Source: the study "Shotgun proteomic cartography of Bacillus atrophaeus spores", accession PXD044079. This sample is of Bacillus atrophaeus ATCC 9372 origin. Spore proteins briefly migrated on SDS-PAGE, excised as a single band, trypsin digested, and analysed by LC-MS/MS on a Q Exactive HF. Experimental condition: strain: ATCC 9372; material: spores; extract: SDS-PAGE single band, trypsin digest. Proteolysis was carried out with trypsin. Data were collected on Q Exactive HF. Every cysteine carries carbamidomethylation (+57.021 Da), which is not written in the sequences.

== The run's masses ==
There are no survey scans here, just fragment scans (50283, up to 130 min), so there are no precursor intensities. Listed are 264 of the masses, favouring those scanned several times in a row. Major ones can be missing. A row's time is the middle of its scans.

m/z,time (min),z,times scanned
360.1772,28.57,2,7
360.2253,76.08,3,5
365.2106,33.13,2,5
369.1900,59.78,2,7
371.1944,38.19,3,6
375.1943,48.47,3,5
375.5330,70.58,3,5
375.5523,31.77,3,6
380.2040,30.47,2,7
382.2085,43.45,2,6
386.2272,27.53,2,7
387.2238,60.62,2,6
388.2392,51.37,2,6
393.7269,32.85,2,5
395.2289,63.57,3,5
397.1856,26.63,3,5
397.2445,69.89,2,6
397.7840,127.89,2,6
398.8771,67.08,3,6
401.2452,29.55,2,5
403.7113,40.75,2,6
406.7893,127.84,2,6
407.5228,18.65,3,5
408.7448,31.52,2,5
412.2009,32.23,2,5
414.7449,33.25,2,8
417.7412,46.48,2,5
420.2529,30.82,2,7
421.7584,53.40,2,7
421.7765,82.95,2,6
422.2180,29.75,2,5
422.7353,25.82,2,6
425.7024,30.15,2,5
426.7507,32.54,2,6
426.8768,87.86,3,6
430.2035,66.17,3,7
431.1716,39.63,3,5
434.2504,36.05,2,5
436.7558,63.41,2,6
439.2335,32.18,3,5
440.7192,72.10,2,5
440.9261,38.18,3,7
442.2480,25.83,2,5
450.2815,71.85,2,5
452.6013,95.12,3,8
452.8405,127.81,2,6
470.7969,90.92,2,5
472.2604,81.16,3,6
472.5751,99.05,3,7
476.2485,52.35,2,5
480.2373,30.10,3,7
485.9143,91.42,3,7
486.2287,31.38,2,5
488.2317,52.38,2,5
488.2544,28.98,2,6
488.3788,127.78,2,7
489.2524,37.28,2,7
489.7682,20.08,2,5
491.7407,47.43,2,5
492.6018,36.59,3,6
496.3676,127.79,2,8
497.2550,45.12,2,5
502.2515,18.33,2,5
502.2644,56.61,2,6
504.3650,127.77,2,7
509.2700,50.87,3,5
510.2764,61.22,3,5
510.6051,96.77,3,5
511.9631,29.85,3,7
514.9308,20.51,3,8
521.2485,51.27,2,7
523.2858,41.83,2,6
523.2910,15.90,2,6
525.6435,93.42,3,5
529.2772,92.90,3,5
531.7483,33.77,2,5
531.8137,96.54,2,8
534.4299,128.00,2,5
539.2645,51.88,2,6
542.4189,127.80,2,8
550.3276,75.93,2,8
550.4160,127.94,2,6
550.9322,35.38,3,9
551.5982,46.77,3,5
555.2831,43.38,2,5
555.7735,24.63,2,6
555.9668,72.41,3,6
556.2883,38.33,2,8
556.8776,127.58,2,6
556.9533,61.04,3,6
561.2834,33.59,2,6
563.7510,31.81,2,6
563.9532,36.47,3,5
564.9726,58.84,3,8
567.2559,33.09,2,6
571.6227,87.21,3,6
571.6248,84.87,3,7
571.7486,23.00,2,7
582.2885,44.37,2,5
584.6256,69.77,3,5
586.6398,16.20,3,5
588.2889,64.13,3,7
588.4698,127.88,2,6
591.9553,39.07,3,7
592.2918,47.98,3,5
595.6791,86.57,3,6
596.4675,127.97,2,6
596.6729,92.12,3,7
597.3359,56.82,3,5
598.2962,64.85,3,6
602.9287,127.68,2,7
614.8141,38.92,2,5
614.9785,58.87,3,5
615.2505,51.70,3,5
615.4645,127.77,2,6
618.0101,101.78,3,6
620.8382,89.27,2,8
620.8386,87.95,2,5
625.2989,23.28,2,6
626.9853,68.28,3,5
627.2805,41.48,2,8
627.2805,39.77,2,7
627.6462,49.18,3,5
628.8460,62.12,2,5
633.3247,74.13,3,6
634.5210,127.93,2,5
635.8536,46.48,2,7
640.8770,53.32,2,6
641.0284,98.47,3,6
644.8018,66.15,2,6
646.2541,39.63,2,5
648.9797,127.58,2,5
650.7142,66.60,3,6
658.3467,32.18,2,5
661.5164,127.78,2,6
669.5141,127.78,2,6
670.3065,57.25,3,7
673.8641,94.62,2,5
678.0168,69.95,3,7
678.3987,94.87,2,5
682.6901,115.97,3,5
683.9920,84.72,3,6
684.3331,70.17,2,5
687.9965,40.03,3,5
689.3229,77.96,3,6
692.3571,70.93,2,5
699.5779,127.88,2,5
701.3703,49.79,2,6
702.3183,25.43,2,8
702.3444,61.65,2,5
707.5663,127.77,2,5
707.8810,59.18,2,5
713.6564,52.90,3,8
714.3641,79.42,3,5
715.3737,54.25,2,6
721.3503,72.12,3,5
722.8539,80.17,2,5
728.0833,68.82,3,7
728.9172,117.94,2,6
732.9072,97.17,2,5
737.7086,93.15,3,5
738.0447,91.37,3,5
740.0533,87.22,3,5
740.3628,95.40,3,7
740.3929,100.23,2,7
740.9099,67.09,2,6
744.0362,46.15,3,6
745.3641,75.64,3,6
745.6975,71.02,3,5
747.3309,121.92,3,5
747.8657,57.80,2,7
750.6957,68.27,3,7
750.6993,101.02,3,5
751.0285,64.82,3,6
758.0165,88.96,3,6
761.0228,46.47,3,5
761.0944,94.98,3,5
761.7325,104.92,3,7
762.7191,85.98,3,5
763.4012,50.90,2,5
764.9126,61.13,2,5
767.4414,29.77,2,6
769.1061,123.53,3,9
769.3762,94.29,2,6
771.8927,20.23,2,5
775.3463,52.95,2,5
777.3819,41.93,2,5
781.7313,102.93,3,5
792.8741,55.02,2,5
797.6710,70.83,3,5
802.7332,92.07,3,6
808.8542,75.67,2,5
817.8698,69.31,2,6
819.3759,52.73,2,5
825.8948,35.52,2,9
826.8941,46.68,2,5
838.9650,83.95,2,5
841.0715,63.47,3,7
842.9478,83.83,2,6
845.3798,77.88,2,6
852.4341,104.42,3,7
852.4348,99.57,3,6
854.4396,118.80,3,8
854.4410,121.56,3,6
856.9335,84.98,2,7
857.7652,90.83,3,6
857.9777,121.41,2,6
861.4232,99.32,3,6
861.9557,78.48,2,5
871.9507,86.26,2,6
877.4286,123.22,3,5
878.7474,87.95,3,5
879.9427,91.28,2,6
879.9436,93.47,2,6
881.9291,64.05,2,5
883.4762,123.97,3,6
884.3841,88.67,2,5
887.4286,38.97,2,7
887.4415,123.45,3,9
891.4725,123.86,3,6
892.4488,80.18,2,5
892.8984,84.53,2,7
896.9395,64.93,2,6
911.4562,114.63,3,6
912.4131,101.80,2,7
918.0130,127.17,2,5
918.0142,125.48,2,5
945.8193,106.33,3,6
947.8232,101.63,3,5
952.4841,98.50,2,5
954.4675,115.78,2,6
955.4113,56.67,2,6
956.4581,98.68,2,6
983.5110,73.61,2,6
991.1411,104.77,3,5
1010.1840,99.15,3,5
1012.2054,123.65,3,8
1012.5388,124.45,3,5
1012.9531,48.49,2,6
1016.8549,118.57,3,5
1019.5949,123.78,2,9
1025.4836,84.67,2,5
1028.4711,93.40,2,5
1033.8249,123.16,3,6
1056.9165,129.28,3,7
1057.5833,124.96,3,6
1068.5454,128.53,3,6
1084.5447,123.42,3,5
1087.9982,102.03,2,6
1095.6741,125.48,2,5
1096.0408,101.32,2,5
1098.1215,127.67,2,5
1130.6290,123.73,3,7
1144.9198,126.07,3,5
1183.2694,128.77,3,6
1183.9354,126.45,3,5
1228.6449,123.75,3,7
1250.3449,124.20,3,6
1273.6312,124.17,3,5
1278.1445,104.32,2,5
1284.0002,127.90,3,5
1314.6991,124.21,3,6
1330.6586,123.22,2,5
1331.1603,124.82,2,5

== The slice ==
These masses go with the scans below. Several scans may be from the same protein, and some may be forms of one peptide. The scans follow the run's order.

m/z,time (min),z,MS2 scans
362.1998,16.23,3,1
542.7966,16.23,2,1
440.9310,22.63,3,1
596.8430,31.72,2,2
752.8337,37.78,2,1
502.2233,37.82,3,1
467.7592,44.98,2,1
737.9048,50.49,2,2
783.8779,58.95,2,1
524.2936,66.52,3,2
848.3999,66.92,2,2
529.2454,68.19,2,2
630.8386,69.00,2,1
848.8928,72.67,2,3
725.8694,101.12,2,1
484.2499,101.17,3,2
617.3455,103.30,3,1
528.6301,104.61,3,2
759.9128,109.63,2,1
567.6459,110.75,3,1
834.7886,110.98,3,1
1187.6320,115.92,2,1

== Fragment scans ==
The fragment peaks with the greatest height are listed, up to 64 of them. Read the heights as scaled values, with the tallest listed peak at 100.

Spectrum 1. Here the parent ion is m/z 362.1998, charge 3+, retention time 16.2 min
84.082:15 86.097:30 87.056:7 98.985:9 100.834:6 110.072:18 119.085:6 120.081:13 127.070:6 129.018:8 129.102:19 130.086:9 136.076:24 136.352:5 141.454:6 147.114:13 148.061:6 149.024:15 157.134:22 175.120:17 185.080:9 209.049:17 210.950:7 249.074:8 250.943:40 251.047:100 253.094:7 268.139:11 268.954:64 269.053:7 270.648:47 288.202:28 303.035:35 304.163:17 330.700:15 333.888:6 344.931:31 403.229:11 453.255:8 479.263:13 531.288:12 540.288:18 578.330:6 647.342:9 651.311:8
Sequences that fit: {"QRPATNIER": "90%"}
From: Spore germination protein (BATR1942_02960, A0ABM5LUP5)
Labelled peaks: 86.097 (imm. L/I); 87.056 (imm. N); 175.120 (y1); 268.139 (b2-NH3); 304.163 (y2); 453.255 (b4); 531.288 (y4); 651.311 (b6-NH3)

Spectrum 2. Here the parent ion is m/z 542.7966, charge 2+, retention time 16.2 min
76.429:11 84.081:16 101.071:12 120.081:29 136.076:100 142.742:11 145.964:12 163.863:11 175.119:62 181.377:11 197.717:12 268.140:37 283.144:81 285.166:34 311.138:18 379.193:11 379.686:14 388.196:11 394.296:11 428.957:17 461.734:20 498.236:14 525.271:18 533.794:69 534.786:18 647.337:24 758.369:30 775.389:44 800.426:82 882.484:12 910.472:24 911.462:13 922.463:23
Sequences that fit: {"QRPATNIER": "90%"}
From: Spore germination protein (BATR1942_02960, A0ABM5LUP5)
Labelled peaks: 101.071 (a1); 175.119 (y1); 268.140 (b2-NH3); 285.166 (b2); 533.794 (parent-H2O²⁺); 800.426 (y7); 882.484 (a8); 910.472 (b8)

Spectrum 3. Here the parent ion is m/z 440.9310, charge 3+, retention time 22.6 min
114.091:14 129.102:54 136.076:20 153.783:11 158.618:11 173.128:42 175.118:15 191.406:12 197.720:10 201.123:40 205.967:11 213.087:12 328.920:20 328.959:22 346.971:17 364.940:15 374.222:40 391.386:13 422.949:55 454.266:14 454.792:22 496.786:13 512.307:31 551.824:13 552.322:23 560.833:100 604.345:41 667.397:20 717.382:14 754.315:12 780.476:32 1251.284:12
Sequences that fit: {"ISPDKLNHIRK": "99%"}
From: Putative pyruvate, phosphate dikinase regulatory protein (BATR1942_10925, A0ABM5LYZ4)
Labelled peaks: 129.102 (y1-H2O); 173.128 (a2); 201.123 (b2); 213.087 (internal-PD); 374.222 (y9³⁺); 454.266 (internal-PDKL); 454.792 (y7²⁺); 512.307 (y8²⁺); 551.824 (y9-H2O²⁺); 552.322 (y9-NH3²⁺); 560.833 (y9²⁺); 604.345 (y10²⁺); 667.397 (y5); 780.476 (y6)

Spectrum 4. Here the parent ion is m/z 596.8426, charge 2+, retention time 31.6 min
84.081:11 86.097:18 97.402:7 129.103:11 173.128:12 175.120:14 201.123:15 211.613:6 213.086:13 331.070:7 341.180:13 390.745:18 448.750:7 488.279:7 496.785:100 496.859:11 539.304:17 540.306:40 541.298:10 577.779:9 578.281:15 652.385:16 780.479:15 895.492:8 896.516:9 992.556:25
Against scan 3, this peptide measures about 128.10 Da lighter. The peaks in common include that scan's b2. Shifted by that mass, divided by the ion's charge: that scan's y5 to 539.304 (y4 here), y6 to 652.385 (y5 here), y7²⁺ to 390.745 (y6²⁺ here), y9²⁺ to 496.785 (y8²⁺ here), y10²⁺ to 540.306 (y9²⁺ here).
Sequences that fit: {"ISPDKLNHIR": "99%"}
From: Putative pyruvate, phosphate dikinase regulatory protein (BATR1942_10925, A0ABM5LYZ4)
Labelled peaks: 84.081 (imm. K-NH3); 86.097 (imm. L/I); 173.128 (a2); 175.120 (y1); 201.123 (b2); 213.086 (internal-PD); 341.180 (internal-PDK); 390.745 (y6²⁺); 488.279 (y8-NH3²⁺); 496.785 (y8²⁺); 539.304 (y4); 540.306 (y9²⁺); 541.298 (b5); 652.385 (y5); 780.479 (y6); 992.556 (y8)

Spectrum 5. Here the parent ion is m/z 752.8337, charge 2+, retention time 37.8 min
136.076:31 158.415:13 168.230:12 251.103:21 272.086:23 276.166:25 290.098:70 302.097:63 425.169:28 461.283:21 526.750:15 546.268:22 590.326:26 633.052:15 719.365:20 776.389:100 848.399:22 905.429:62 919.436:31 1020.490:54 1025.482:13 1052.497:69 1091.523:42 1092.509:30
Sequences that fit: {"SSDYFEGEEGKTR": "99%"}
From: DUF445 family protein (BATR1942_02515, A0ABM5LUG1)
Labelled peaks: 136.076 (imm. Y); 272.086 (b3-H2O); 276.166 (y2); 290.098 (b3); 461.283 (y4); 526.750 (y9²⁺); 590.326 (y5); 719.365 (y6); 776.389 (y7); 905.429 (y8); 1052.497 (y9)

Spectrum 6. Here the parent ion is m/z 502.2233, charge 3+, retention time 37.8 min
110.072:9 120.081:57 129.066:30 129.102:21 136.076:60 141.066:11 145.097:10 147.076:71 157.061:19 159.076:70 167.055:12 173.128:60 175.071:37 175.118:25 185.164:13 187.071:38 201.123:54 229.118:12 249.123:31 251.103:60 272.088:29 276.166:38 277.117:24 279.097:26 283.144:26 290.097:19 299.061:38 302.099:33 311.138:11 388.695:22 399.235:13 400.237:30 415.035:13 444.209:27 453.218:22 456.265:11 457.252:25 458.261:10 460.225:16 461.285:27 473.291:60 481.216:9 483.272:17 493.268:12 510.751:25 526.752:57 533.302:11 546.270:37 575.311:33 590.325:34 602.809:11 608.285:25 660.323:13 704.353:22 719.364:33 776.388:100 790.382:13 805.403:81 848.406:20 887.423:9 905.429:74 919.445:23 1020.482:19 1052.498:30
Same neutral mass as scan 5, at another charge and at about the same time. Shared peaks include that scan's y2, y4, y5, y6, y7, y8, y9 and y9²⁺.
Sequences that fit: {"SSDYFEGEEGKTR": "99%"}
From: DUF445 family protein (BATR1942_02515, A0ABM5LUG1)
Labelled peaks: 120.081 (imm. F); 136.076 (imm. Y); 147.076 (a2); 157.061 (b2-H2O); 175.071 (b2); 175.118 (y1); 249.123 (internal-FE-CO); 251.103 (internal-DY-CO); 272.088 (b3-H2O); 276.166 (y2); 277.117 (internal-FE); 279.097 (internal-DY); 283.144 (internal-YF-CO); 290.097 (b3); 311.138 (internal-YF); 388.695 (y7²⁺); 444.209 (y8-H2O²⁺); 453.218 (y8²⁺); 461.285 (y4); 526.752 (y9²⁺); 590.325 (y5); 608.285 (y10²⁺); 719.364 (y6); 776.388 (y7); 887.423 (y8-H2O); 905.429 (y8); 1052.498 (y9)
Further peaks fit a co-eluting peptide: DADIATAEADKETR/3 at m/z 502.58, with 187.071 (b2); 302.099 (b3); 533.302 (y4); 848.406 (y7); 919.445 (y8)

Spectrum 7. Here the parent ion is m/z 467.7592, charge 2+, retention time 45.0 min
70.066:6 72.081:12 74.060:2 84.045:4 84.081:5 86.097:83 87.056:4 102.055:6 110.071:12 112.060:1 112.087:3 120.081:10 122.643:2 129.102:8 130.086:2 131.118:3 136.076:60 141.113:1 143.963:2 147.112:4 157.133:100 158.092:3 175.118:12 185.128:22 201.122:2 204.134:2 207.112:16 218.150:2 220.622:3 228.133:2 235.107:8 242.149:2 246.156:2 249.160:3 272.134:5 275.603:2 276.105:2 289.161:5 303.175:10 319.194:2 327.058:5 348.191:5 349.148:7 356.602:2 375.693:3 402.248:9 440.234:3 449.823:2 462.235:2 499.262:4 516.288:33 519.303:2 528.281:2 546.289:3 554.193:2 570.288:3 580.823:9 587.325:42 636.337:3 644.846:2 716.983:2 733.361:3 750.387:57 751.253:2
Sequences that fit: {"AIYANINR": "99%"}
From: Putative pyruvate, phosphate dikinase regulatory protein (BATR1942_10925, A0ABM5LYZ4)
Labelled peaks: 86.097 (imm. L/I); 87.056 (imm. N); 112.087 (imm. R-NH3); 136.076 (imm. Y); 157.133 (a2); 158.092 (y1-NH3); 175.118 (y1); 185.128 (b2); 207.112 (internal-YA-CO); 228.133 (internal-NI); 235.107 (internal-YA); 272.134 (y2-NH3); 289.161 (y2); 348.191 (b3); 349.148 (internal-YAN); 375.693 (y6²⁺); 402.248 (y3); 462.235 (internal-IYAN); 499.262 (y4-NH3); 516.288 (y4); 587.325 (y5); 733.361 (y6-NH3); 750.387 (y6)

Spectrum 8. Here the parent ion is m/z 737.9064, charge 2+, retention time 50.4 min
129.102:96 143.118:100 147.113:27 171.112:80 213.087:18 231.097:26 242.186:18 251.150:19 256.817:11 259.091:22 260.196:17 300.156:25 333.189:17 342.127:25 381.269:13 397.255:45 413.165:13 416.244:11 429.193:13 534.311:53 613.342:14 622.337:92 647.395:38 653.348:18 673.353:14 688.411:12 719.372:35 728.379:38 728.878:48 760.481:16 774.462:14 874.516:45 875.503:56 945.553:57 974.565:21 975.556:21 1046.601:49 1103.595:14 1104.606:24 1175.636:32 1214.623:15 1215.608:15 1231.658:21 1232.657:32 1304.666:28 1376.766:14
Sequences that fit: {"AVEETANIIHHLK": "99%"}
From: Putative pyruvate, phosphate dikinase regulatory protein (BATR1942_10925, A0ABM5LYZ4)
Labelled peaks: 129.102 (y1-H2O); 143.118 (a2); 147.113 (y1); 171.112 (b2); 213.087 (internal-ET-H2O); 231.097 (internal-ET); 242.186 (y2-H2O); 251.150 (internal-IH); 259.091 (internal-EE); 260.196 (y2); 300.156 (b3); 397.255 (y3); 429.193 (b4); 534.311 (y4); 647.395 (y5); 760.481 (y6); 874.516 (y7); 945.553 (y8); 1046.601 (y9); 1175.636 (y10); 1215.608 (b11)

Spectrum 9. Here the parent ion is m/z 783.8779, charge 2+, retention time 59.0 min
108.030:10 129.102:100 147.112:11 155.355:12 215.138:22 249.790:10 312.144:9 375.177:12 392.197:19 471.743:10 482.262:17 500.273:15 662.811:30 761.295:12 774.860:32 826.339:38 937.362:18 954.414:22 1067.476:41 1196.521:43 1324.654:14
Sequences that fit: {"ELKEIQSSMENMK": "99%"}
From: Spore germination protein (BATR1942_02960, A0ABM5LUP5)
Labelled peaks: 129.102 (y1-H2O); 147.112 (y1); 215.138 (a2); 375.177 (y3-NH3); 392.197 (y3); 482.262 (b4-H2O); 500.273 (b4); 662.811 (y11²⁺); 774.860 (parent-H2O²⁺); 826.339 (y7); 937.362 (y8-NH3); 954.414 (y8); 1067.476 (y9); 1196.521 (y10)

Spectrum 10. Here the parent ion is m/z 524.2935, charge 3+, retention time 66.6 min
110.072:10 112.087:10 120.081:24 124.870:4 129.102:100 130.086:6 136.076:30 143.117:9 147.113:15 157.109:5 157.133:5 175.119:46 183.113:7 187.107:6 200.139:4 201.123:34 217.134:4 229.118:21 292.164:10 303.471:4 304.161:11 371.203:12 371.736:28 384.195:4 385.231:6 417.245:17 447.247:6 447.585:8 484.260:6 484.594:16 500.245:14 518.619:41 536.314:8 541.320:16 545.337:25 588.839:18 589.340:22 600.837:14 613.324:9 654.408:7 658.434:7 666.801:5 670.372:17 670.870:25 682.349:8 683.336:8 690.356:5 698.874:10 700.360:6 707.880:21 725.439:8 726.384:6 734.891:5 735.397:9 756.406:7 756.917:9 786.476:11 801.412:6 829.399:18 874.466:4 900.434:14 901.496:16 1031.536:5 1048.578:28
Sequences that fit: {"VEYKFDQLKIER selected as M+3": "99%"}
From: Spore germination protein (BATR1942_02960, A0ABM5LUP5)
Labelled peaks: 112.087 (imm. R-NH3); 120.081 (imm. F); 136.076 (imm. Y); 157.109 (y1-H2O); 175.119 (y1); 201.123 (a2); 229.118 (b2); 304.161 (y2); 385.231 (y6-NH3²⁺); 417.245 (y3); 447.247 (y10³⁺); 447.585 (y10³⁺ M+1); 545.337 (y4); 588.839 (y9²⁺); 589.340 (y9²⁺ M+1); 670.372 (y10²⁺); 670.870 (y10²⁺ M+1); 726.384 (y11-NH3²⁺); 734.891 (y11²⁺); 735.397 (y11²⁺ M+1); 786.476 (y6); 1048.578 (y8)

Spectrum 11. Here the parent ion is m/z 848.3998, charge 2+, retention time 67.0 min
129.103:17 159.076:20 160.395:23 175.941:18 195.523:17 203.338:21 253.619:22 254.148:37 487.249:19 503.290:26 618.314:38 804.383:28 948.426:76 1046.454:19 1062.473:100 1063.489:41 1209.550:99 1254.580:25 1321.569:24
Sequences that fit: {"ASLSQFNGSADDTNIR": "90%"}
From: Putative pyruvate, phosphate dikinase regulatory protein (BATR1942_10925, A0ABM5LYZ4)
Labelled peaks: 159.076 (b2); 254.148 (b3-H2O); 487.249 (b5); 503.290 (y4); 618.314 (y5); 804.383 (y7); 948.426 (y9); 1062.473 (y10); 1209.550 (y11)

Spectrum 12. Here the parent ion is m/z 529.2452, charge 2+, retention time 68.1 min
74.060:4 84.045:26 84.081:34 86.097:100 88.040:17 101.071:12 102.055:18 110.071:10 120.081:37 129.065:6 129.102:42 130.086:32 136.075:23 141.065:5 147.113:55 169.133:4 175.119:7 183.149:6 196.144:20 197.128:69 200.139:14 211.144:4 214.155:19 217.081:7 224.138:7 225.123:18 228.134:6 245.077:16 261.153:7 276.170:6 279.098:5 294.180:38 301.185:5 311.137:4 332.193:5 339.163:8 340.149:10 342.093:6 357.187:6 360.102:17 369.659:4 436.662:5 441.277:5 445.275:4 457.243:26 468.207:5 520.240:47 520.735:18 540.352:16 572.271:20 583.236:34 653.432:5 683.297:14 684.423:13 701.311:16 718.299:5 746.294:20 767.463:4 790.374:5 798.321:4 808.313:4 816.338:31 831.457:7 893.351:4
Sequences that fit: {"QLDEDYFK": "99%"}
From: Putative pyruvate, phosphate dikinase regulatory protein (BATR1942_10925, A0ABM5LYZ4)
Labelled peaks: 84.045 (imm. E-H2O); 84.081 (imm. K-NH3); 86.097 (imm. L/I); 88.040 (imm. D); 101.071 (a1); 102.055 (imm. E); 120.081 (imm. F); 129.102 (y1-H2O); 130.086 (y1-NH3); 136.075 (imm. Y); 147.113 (y1); 214.155 (a2); 217.081 (internal-DE-CO); 224.138 (b2-H2O); 225.123 (b2-NH3); 245.077 (internal-DE); 276.170 (y2-H2O); 279.098 (internal-DY); 294.180 (y2); 311.137 (internal-YF); 339.163 (b3-H2O); 340.149 (b3-NH3); 342.093 (internal-DED-H2O); 360.102 (internal-DED); 457.243 (y3); 468.207 (b4-H2O); 520.240 (parent-H2O²⁺); 520.735 (parent-NH3²⁺); 572.271 (y4); 583.236 (b5-H2O); 683.297 (y5-H2O); 701.311 (y5); 746.294 (b6-H2O); 798.321 (y6-H2O); 816.338 (y6)

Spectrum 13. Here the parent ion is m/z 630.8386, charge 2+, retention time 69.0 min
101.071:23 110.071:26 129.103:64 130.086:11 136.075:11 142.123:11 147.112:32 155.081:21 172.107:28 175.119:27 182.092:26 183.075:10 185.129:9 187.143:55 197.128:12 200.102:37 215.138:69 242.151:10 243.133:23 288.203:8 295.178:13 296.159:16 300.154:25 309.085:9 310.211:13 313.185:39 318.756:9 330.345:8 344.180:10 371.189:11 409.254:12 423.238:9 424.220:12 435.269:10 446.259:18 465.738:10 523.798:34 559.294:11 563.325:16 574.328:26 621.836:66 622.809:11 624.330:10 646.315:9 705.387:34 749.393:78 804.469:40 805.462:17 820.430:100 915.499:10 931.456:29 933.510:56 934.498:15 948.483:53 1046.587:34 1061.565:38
Sequences that fit: {"QALQAGEQFIR": "99%"}
From: DUF445 family protein (BATR1942_02515, A0ABM5LUG1)
Labelled peaks: 101.071 (a1); 172.107 (a2); 175.119 (y1); 182.092 (b2-H2O); 183.075 (b2-NH3); 185.129 (internal-AL); 200.102 (b2); 242.151 (internal-LQ); 288.203 (y2); 295.178 (b3-H2O); 296.159 (b3-NH3); 313.185 (b3); 423.238 (b4-H2O); 424.220 (b4-NH3); 435.269 (y3); 465.738 (y8-H2O²⁺); 563.325 (y4); 621.836 (parent-H2O²⁺); 749.393 (y6); 820.430 (y7); 931.456 (y8-NH3); 948.483 (y8); 1061.565 (y9)

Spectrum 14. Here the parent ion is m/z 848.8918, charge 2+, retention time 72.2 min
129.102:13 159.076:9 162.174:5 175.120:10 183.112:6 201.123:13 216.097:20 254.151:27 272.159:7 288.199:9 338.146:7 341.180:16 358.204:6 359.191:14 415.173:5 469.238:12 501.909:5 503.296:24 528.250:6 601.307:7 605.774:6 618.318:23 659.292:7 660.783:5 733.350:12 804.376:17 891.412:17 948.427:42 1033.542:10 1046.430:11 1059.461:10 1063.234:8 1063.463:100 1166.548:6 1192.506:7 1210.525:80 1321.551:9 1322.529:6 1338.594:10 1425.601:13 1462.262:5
Against scan 11, the neutral mass is about 0.98 Da heavier. Recurring here: that scan's b2, y4, y5, y7 and y9. Moved by the same mass: that scan's y10 to 1063.463, y11 to 1210.525.
Sequences that fit: {"ASLSQFN[+0.9840]GSADDTNIR": "99%"}
From: Putative pyruvate, phosphate dikinase regulatory protein (BATR1942_10925, A0ABM5LYZ4)
Labelled peaks: 159.076 (b2); 175.120 (y1); 183.112 (internal-SL-H2O); 201.123 (internal-SL); 216.097 (internal-SQ); 254.151 (b3-H2O); 272.159 (b3); 288.199 (y2); 341.180 (b4-H2O); 359.191 (b4); 469.238 (b5-H2O); 503.296 (y4); 605.774 (y11²⁺); 618.318 (y5); 660.783 (y12-H2O²⁺); 733.350 (y6); 804.376 (y7); 891.412 (y8); 948.427 (y9); 1046.430 (y10-NH3); 1063.463 (y10); 1192.506 (y11-H2O); 1210.525 (y11); 1321.551 (y12-NH3); 1338.594 (y12); 1425.601 (y13)

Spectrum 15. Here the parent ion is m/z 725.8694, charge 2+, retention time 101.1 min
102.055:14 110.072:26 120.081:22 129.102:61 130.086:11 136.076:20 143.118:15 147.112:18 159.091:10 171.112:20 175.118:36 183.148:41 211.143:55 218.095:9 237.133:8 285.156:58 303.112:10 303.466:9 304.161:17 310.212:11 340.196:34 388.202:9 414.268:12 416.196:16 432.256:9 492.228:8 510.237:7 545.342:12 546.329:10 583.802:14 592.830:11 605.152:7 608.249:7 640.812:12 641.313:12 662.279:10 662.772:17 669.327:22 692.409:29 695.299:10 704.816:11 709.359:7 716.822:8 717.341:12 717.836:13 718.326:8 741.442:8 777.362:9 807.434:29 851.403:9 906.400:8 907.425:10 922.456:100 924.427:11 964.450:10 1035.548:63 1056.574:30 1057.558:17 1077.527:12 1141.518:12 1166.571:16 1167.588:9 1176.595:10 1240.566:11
Sequences that fit: {"LGNMIDDFLKER": "99%"}
From: DUF445 family protein (BATR1942_02515, A0ABM5LUG1)
Labelled peaks: 102.055 (imm. E); 120.081 (imm. F); 143.118 (a2); 171.112 (b2); 175.118 (y1); 285.156 (b3); 303.112 (internal-GNM); 304.161 (y2); 388.202 (a4); 416.196 (b4); 432.256 (y3); 545.342 (y4); 583.802 (y9²⁺); 640.812 (y10²⁺); 641.313 (y10²⁺ M+1); 669.327 (y11²⁺); 692.409 (y5); 807.434 (y6); 906.400 (b8); 922.456 (y7); 1035.548 (y8)

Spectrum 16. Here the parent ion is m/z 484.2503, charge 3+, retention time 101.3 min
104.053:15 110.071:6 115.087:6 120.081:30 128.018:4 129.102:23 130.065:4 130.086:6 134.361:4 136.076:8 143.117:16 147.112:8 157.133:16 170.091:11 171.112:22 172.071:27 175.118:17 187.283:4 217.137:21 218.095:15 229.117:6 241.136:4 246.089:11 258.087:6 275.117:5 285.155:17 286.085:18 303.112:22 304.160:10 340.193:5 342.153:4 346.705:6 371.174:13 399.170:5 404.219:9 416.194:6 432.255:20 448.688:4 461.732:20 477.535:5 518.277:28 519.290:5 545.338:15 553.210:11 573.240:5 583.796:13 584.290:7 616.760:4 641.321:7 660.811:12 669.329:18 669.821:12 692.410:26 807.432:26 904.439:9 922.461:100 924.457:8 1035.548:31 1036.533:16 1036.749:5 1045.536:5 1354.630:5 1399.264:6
The same neutral mass as scan 15, in a different charge state and at about the same time. Shared peaks include scan 15's y3, y4, y5, y6, y7, y8, y9²⁺ and y11²⁺.
Sequences that fit: {"LGNMIDDFLKER": "99%"}
From: DUF445 family protein (BATR1942_02515, A0ABM5LUG1)
Labelled peaks: 104.053 (imm. M); 120.081 (imm. F); 143.117 (a2); 171.112 (b2); 172.071 (internal-GN); 175.118 (y1); 218.095 (internal-NM-CO); 229.117 (internal-ID); 246.089 (internal-NM); 285.155 (b3); 303.112 (internal-GNM); 304.160 (y2); 346.705 (y5²⁺); 399.170 (b4-NH3); 404.219 (y6²⁺); 416.194 (b4); 432.255 (y3); 461.732 (y7²⁺); 518.277 (y8²⁺); 545.338 (y4); 583.796 (y9²⁺); 660.811 (y11-NH3²⁺); 669.329 (y11²⁺); 692.410 (y5); 807.432 (y6); 904.439 (y7-H2O); 922.461 (y7); 1035.548 (y8)

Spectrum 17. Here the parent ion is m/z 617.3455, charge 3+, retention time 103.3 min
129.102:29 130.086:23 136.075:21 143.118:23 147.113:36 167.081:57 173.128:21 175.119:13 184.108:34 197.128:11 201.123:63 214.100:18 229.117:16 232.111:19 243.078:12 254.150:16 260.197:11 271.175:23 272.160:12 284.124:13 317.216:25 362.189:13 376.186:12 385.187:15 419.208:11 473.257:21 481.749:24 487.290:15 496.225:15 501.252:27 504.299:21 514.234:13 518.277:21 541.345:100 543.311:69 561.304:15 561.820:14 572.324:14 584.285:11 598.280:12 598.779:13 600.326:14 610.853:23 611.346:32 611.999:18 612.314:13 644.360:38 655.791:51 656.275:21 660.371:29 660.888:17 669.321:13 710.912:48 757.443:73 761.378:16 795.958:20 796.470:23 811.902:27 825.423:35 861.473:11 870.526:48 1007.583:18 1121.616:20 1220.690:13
Sequences that fit: {"QMGLTVVNHLLTPEGIK": "99%"}
From: DUF445 family protein (BATR1942_02515, A0ABM5LUG1)
Labelled peaks: 129.102 (y1-H2O); 130.086 (y1-NH3); 147.113 (y1); 173.128 (internal-TV-CO); 201.123 (internal-TV); 232.111 (a2); 243.078 (b2-NH3); 260.197 (y2); 272.160 (y5²⁺); 284.124 (internal-PEG); 317.216 (y3); 481.749 (b9-H2O²⁺); 504.299 (y9²⁺); 514.234 (b5-NH3); 543.311 (y5); 610.853 (y11²⁺); 611.346 (parent-H2O³⁺); 612.314 (b6-H2O); 644.360 (y6); 710.912 (y13²⁺); 757.443 (y7); 795.958 (y15²⁺); 825.423 (b8-H2O); 861.473 (y16²⁺); 870.526 (y8); 1007.583 (y9); 1121.616 (y10); 1220.690 (y11)

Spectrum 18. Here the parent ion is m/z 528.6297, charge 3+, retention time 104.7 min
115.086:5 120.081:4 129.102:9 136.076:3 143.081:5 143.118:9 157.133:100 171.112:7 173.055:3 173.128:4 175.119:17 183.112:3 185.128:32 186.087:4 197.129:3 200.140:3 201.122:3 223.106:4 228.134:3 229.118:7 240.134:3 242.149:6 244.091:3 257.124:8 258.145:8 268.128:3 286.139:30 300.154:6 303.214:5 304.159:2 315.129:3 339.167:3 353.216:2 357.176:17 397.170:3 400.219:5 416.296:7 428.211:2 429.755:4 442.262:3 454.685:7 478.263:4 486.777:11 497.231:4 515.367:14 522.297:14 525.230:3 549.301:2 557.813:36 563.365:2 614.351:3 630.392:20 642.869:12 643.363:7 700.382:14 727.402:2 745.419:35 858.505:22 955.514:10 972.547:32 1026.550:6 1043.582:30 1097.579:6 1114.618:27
Sequences that fit: {"ALDGIAANLDDVLKR": "99%"}
From: DUF445 family protein (BATR1942_02515, A0ABM5LUG1)
Labelled peaks: 115.086 (internal-AA-CO); 143.081 (internal-AA); 143.118 (internal-GI-CO); 157.133 (a2); 171.112 (internal-GI); 173.055 (internal-DG); 175.119 (y1); 185.128 (b2); 186.087 (internal-AN); 200.140 (y3-NH3²⁺); 201.122 (internal-LD-CO); 228.134 (internal-NL); 229.118 (internal-LD); 242.149 (internal-GIA); 257.124 (internal-AAN); 286.139 (internal-LDG); 300.154 (b3); 303.214 (y2); 339.167 (b4-H2O); 357.176 (b4); 416.296 (y3); 429.755 (y7²⁺); 478.263 (y8-NH3²⁺); 486.777 (y8²⁺); 515.367 (y4); 522.297 (y9²⁺); 549.301 (y10-NH3²⁺); 557.813 (y10²⁺); 614.351 (y11²⁺); 630.392 (y5); 642.869 (y12²⁺); 700.382 (y13²⁺); 727.402 (y6-H2O); 745.419 (y6); 858.505 (y7); 955.514 (y8-NH3); 972.547 (y8); 1026.550 (y9-NH3); 1043.582 (y9); 1114.618 (y10)

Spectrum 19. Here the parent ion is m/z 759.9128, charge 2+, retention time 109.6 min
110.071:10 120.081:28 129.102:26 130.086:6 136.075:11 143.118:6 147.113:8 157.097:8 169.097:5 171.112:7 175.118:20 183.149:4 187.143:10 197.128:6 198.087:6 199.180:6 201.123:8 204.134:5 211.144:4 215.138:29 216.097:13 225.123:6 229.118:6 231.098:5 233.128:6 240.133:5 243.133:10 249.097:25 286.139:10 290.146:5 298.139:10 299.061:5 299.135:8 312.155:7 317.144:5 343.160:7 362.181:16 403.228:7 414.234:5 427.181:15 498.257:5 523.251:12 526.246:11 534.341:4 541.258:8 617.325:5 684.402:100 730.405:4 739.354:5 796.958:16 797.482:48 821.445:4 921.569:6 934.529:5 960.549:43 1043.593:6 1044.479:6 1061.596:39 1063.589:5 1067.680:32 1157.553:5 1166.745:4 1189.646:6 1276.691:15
Sequences that fit: {"ELSQTYLPALLDR": "99%"}
From: DUF445 family protein (BATR1942_02515, A0ABM5LUG1)
Labelled peaks: 136.075 (imm. Y); 169.097 (internal-PA); 175.118 (y1); 183.149 (internal-LP-CO); 198.087 (internal-SQ-H2O); 201.123 (internal-LS); 211.144 (internal-LP); 215.138 (a2); 216.097 (internal-SQ); 225.123 (b2-H2O); 229.118 (internal-LD); 243.133 (b2); 290.146 (y2); 299.135 (internal-SQT-H2O); 312.155 (b3-H2O); 317.144 (internal-SQT); 403.228 (y3); 541.258 (b5-H2O); 684.402 (y6); 797.482 (y7); 960.549 (y8); 1043.593 (y9-H2O); 1061.596 (y9); 1189.646 (y10); 1276.691 (y11)

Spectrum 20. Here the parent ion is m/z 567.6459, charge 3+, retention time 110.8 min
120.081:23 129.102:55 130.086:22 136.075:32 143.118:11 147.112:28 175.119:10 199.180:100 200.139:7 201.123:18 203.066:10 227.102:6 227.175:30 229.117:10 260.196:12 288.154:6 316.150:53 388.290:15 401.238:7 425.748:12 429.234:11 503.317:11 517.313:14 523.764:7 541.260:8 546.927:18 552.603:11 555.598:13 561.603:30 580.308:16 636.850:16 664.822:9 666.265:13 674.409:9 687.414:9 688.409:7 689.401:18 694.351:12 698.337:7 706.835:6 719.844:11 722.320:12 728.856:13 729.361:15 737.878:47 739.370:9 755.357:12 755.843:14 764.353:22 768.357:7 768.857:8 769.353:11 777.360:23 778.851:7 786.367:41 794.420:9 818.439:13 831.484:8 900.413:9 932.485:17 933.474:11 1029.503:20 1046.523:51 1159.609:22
Sequences that fit: {"LLSDLLNNEWDKLK": "99%"}
From: DUF445 family protein (BATR1942_02515, A0ABM5LUG1)
Labelled peaks: 129.102 (y1-H2O); 130.086 (y1-NH3); 147.112 (y1); 199.180 (a2); 201.123 (internal-LS); 203.066 (internal-SD); 227.175 (b2); 229.117 (internal-DL); 260.196 (y2); 316.150 (internal-LSD); 388.290 (y3); 401.238 (a4); 429.234 (b4); 503.317 (y4); 523.764 (y8²⁺); 580.308 (y9²⁺); 636.850 (y10²⁺); 689.401 (y5); 729.361 (y12-NH3²⁺); 737.878 (y12²⁺); 794.420 (y13²⁺); 818.439 (y6); 932.485 (y7); 1029.503 (y8-NH3); 1046.523 (y8); 1159.609 (y9)

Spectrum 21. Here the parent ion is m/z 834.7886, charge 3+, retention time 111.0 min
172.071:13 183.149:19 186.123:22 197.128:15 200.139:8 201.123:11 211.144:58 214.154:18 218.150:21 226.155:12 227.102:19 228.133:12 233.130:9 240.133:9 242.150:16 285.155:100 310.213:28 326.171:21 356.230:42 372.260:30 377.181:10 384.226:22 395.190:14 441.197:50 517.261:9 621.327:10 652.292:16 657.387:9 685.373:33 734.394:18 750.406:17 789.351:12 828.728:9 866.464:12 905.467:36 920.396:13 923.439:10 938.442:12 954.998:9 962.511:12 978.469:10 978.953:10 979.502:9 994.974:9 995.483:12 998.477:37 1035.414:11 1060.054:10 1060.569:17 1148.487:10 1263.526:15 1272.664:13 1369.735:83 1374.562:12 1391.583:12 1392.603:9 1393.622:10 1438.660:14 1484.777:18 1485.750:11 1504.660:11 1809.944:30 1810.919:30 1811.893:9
Sequences that fit: {"VANVPIVPEVDPPEELFAVDPKK": "90%"}
From: Putative pyruvate, phosphate dikinase regulatory protein (BATR1942_10925, A0ABM5LYZ4)
Labelled peaks: 285.155 (b3); 310.213 (internal-VPI); 326.171 (internal-VPE); 356.230 (a4); 372.260 (y3); 384.226 (b4); 441.197 (internal-PEVD); 657.387 (y6); 685.373 (y12²⁺); 905.467 (y16²⁺); 954.998 (y17²⁺); 1060.054 (y19²⁺); 1272.664 (y11); 1369.735 (y12); 1484.777 (y13); 1809.944 (y16)
Further peaks fit a co-eluting peptide: QLTSVQGGLLIQDLDMHGFDDAK/3 at m/z 834.41, with 218.150 (y2); 242.150 (b2); 652.292 (y6); 789.351 (y7); 920.396 (y8); 1035.414 (y9); 1263.526 (y11); 1391.583 (y12)

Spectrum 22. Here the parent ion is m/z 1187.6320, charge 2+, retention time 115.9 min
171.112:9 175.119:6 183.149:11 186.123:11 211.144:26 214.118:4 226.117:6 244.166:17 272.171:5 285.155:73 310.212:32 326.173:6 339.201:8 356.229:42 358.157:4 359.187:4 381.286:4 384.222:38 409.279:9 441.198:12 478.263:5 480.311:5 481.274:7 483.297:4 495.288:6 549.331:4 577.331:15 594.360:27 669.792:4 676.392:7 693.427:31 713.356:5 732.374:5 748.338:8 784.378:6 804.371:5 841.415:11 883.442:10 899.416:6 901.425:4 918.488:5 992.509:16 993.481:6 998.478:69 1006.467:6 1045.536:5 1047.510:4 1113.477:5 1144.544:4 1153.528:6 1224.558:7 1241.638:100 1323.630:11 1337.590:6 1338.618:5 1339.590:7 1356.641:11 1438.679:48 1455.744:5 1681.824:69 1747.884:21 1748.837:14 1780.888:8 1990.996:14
Relative to scan 21, the neutral mass is about 128.09 Da lighter. The peaks in common include scan 21's b3 and b4. Moved by the same mass, divided by the ion's charge: scan 21's y3 to 244.166 (y2 here), y12 to 1241.638 (y11 here), y16 to 1681.824 (y15 here), y16²⁺ to 841.415 (y15²⁺ here).
Sequences that fit: {"VANVPIVPEVDPPEELFAVDPK": "99%"}
From: Putative pyruvate, phosphate dikinase regulatory protein (BATR1942_10925, A0ABM5LYZ4)
Labelled peaks: 171.112 (b2); 183.149 (internal-PI-CO); 186.123 (internal-NV-CO); 211.144 (internal-PI); 214.118 (internal-NV); 244.166 (y2); 285.155 (b3); 310.212 (internal-VPI); 356.229 (a4); 359.187 (y3); 384.222 (b4); 409.279 (internal-VPIV); 441.198 (internal-PEVD); 481.274 (b5); 577.331 (b6-NH3); 594.360 (b6); 676.392 (b7-NH3); 693.427 (b7); 784.378 (y14-NH3²⁺); 841.415 (y15²⁺); 918.488 (y8); 1045.536 (y19²⁺); 1241.638 (y11); 1356.641 (y12); 1455.744 (y13); 1681.824 (y15); 1780.888 (y16)

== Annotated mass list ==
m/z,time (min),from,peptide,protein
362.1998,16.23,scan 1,QRPATNIER,Spore germination protein (A0ABM5LUP5)
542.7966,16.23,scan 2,QRPATNIER,Spore germination protein (A0ABM5LUP5)
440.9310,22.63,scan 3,ISPDKLNHIRK,"Putative pyruvate, phosphate dikinase regulatory protein (A0ABM5LYZ4)"
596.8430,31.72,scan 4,ISPDKLNHIR,"Putative pyruvate, phosphate dikinase regulatory protein (A0ABM5LYZ4)"
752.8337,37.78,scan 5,SSDYFEGEEGKTR,DUF445 family protein (A0ABM5LUG1)
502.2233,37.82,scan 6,SSDYFEGEEGKTR,DUF445 family protein (A0ABM5LUG1)
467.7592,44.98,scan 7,AIYANINR,"Putative pyruvate, phosphate dikinase regulatory protein (A0ABM5LYZ4)"
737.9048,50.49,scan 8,AVEETANIIHHLK,"Putative pyruvate, phosphate dikinase regulatory protein (A0ABM5LYZ4)"
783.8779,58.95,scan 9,ELKEIQSSMENMK,Spore germination protein (A0ABM5LUP5)
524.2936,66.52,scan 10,VEYKFDQLKIER selected as M+3,Spore germination protein (A0ABM5LUP5)
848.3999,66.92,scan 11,ASLSQFNGSADDTNIR,"Putative pyruvate, phosphate dikinase regulatory protein (A0ABM5LYZ4)"
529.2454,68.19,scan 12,QLDEDYFK,"Putative pyruvate, phosphate dikinase regulatory protein (A0ABM5LYZ4)"
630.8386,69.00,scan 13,QALQAGEQFIR,DUF445 family protein (A0ABM5LUG1)
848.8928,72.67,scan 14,ASLSQFN[+0.9840]GSADDTNIR,"Putative pyruvate, phosphate dikinase regulatory protein (A0ABM5LYZ4)"
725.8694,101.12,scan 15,LGNMIDDFLKER,DUF445 family protein (A0ABM5LUG1)
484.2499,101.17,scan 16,LGNMIDDFLKER,DUF445 family protein (A0ABM5LUG1)
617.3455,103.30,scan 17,QMGLTVVNHLLTPEGIK,DUF445 family protein (A0ABM5LUG1)
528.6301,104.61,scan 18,ALDGIAANLDDVLKR,DUF445 family protein (A0ABM5LUG1)
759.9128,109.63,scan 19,ELSQTYLPALLDR,DUF445 family protein (A0ABM5LUG1)
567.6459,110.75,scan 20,LLSDLLNNEWDKLK,DUF445 family protein (A0ABM5LUG1)
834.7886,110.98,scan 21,VANVPIVPEVDPPEELFAVDPKK,"Putative pyruvate, phosphate dikinase regulatory protein (A0ABM5LYZ4)"
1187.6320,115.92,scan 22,VANVPIVPEVDPPEELFAVDPK,"Putative pyruvate, phosphate dikinase regulatory protein (A0ABM5LYZ4)"

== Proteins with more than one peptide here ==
- Scans 1, 2, 9 and 10: 3 peptides of Spore germination protein (BATR1942_02960, A0ABM5LUP5). These scans cover residues 30-63 of its 205 residues.
- Scans 3, 4, 7, 8, 11, 12, 14, 21 and 22: 8 peptides of Putative pyruvate, phosphate dikinase regulatory protein (BATR1942_10925, A0ABM5LYZ4). These scans cover residues 23-38, 115-122, 171-193, 199-209, 221-228 and 254-266 of its 270 residues.
- Scans 5, 6, 13, 15, 16, 17, 18, 19 and 20: 7 peptides of DUF445 family protein (BATR1942_02515, A0ABM5LUG1). These scans cover residues 60-76, 87-97, 173-197, 233-246 and 294-321 of its 377 residues.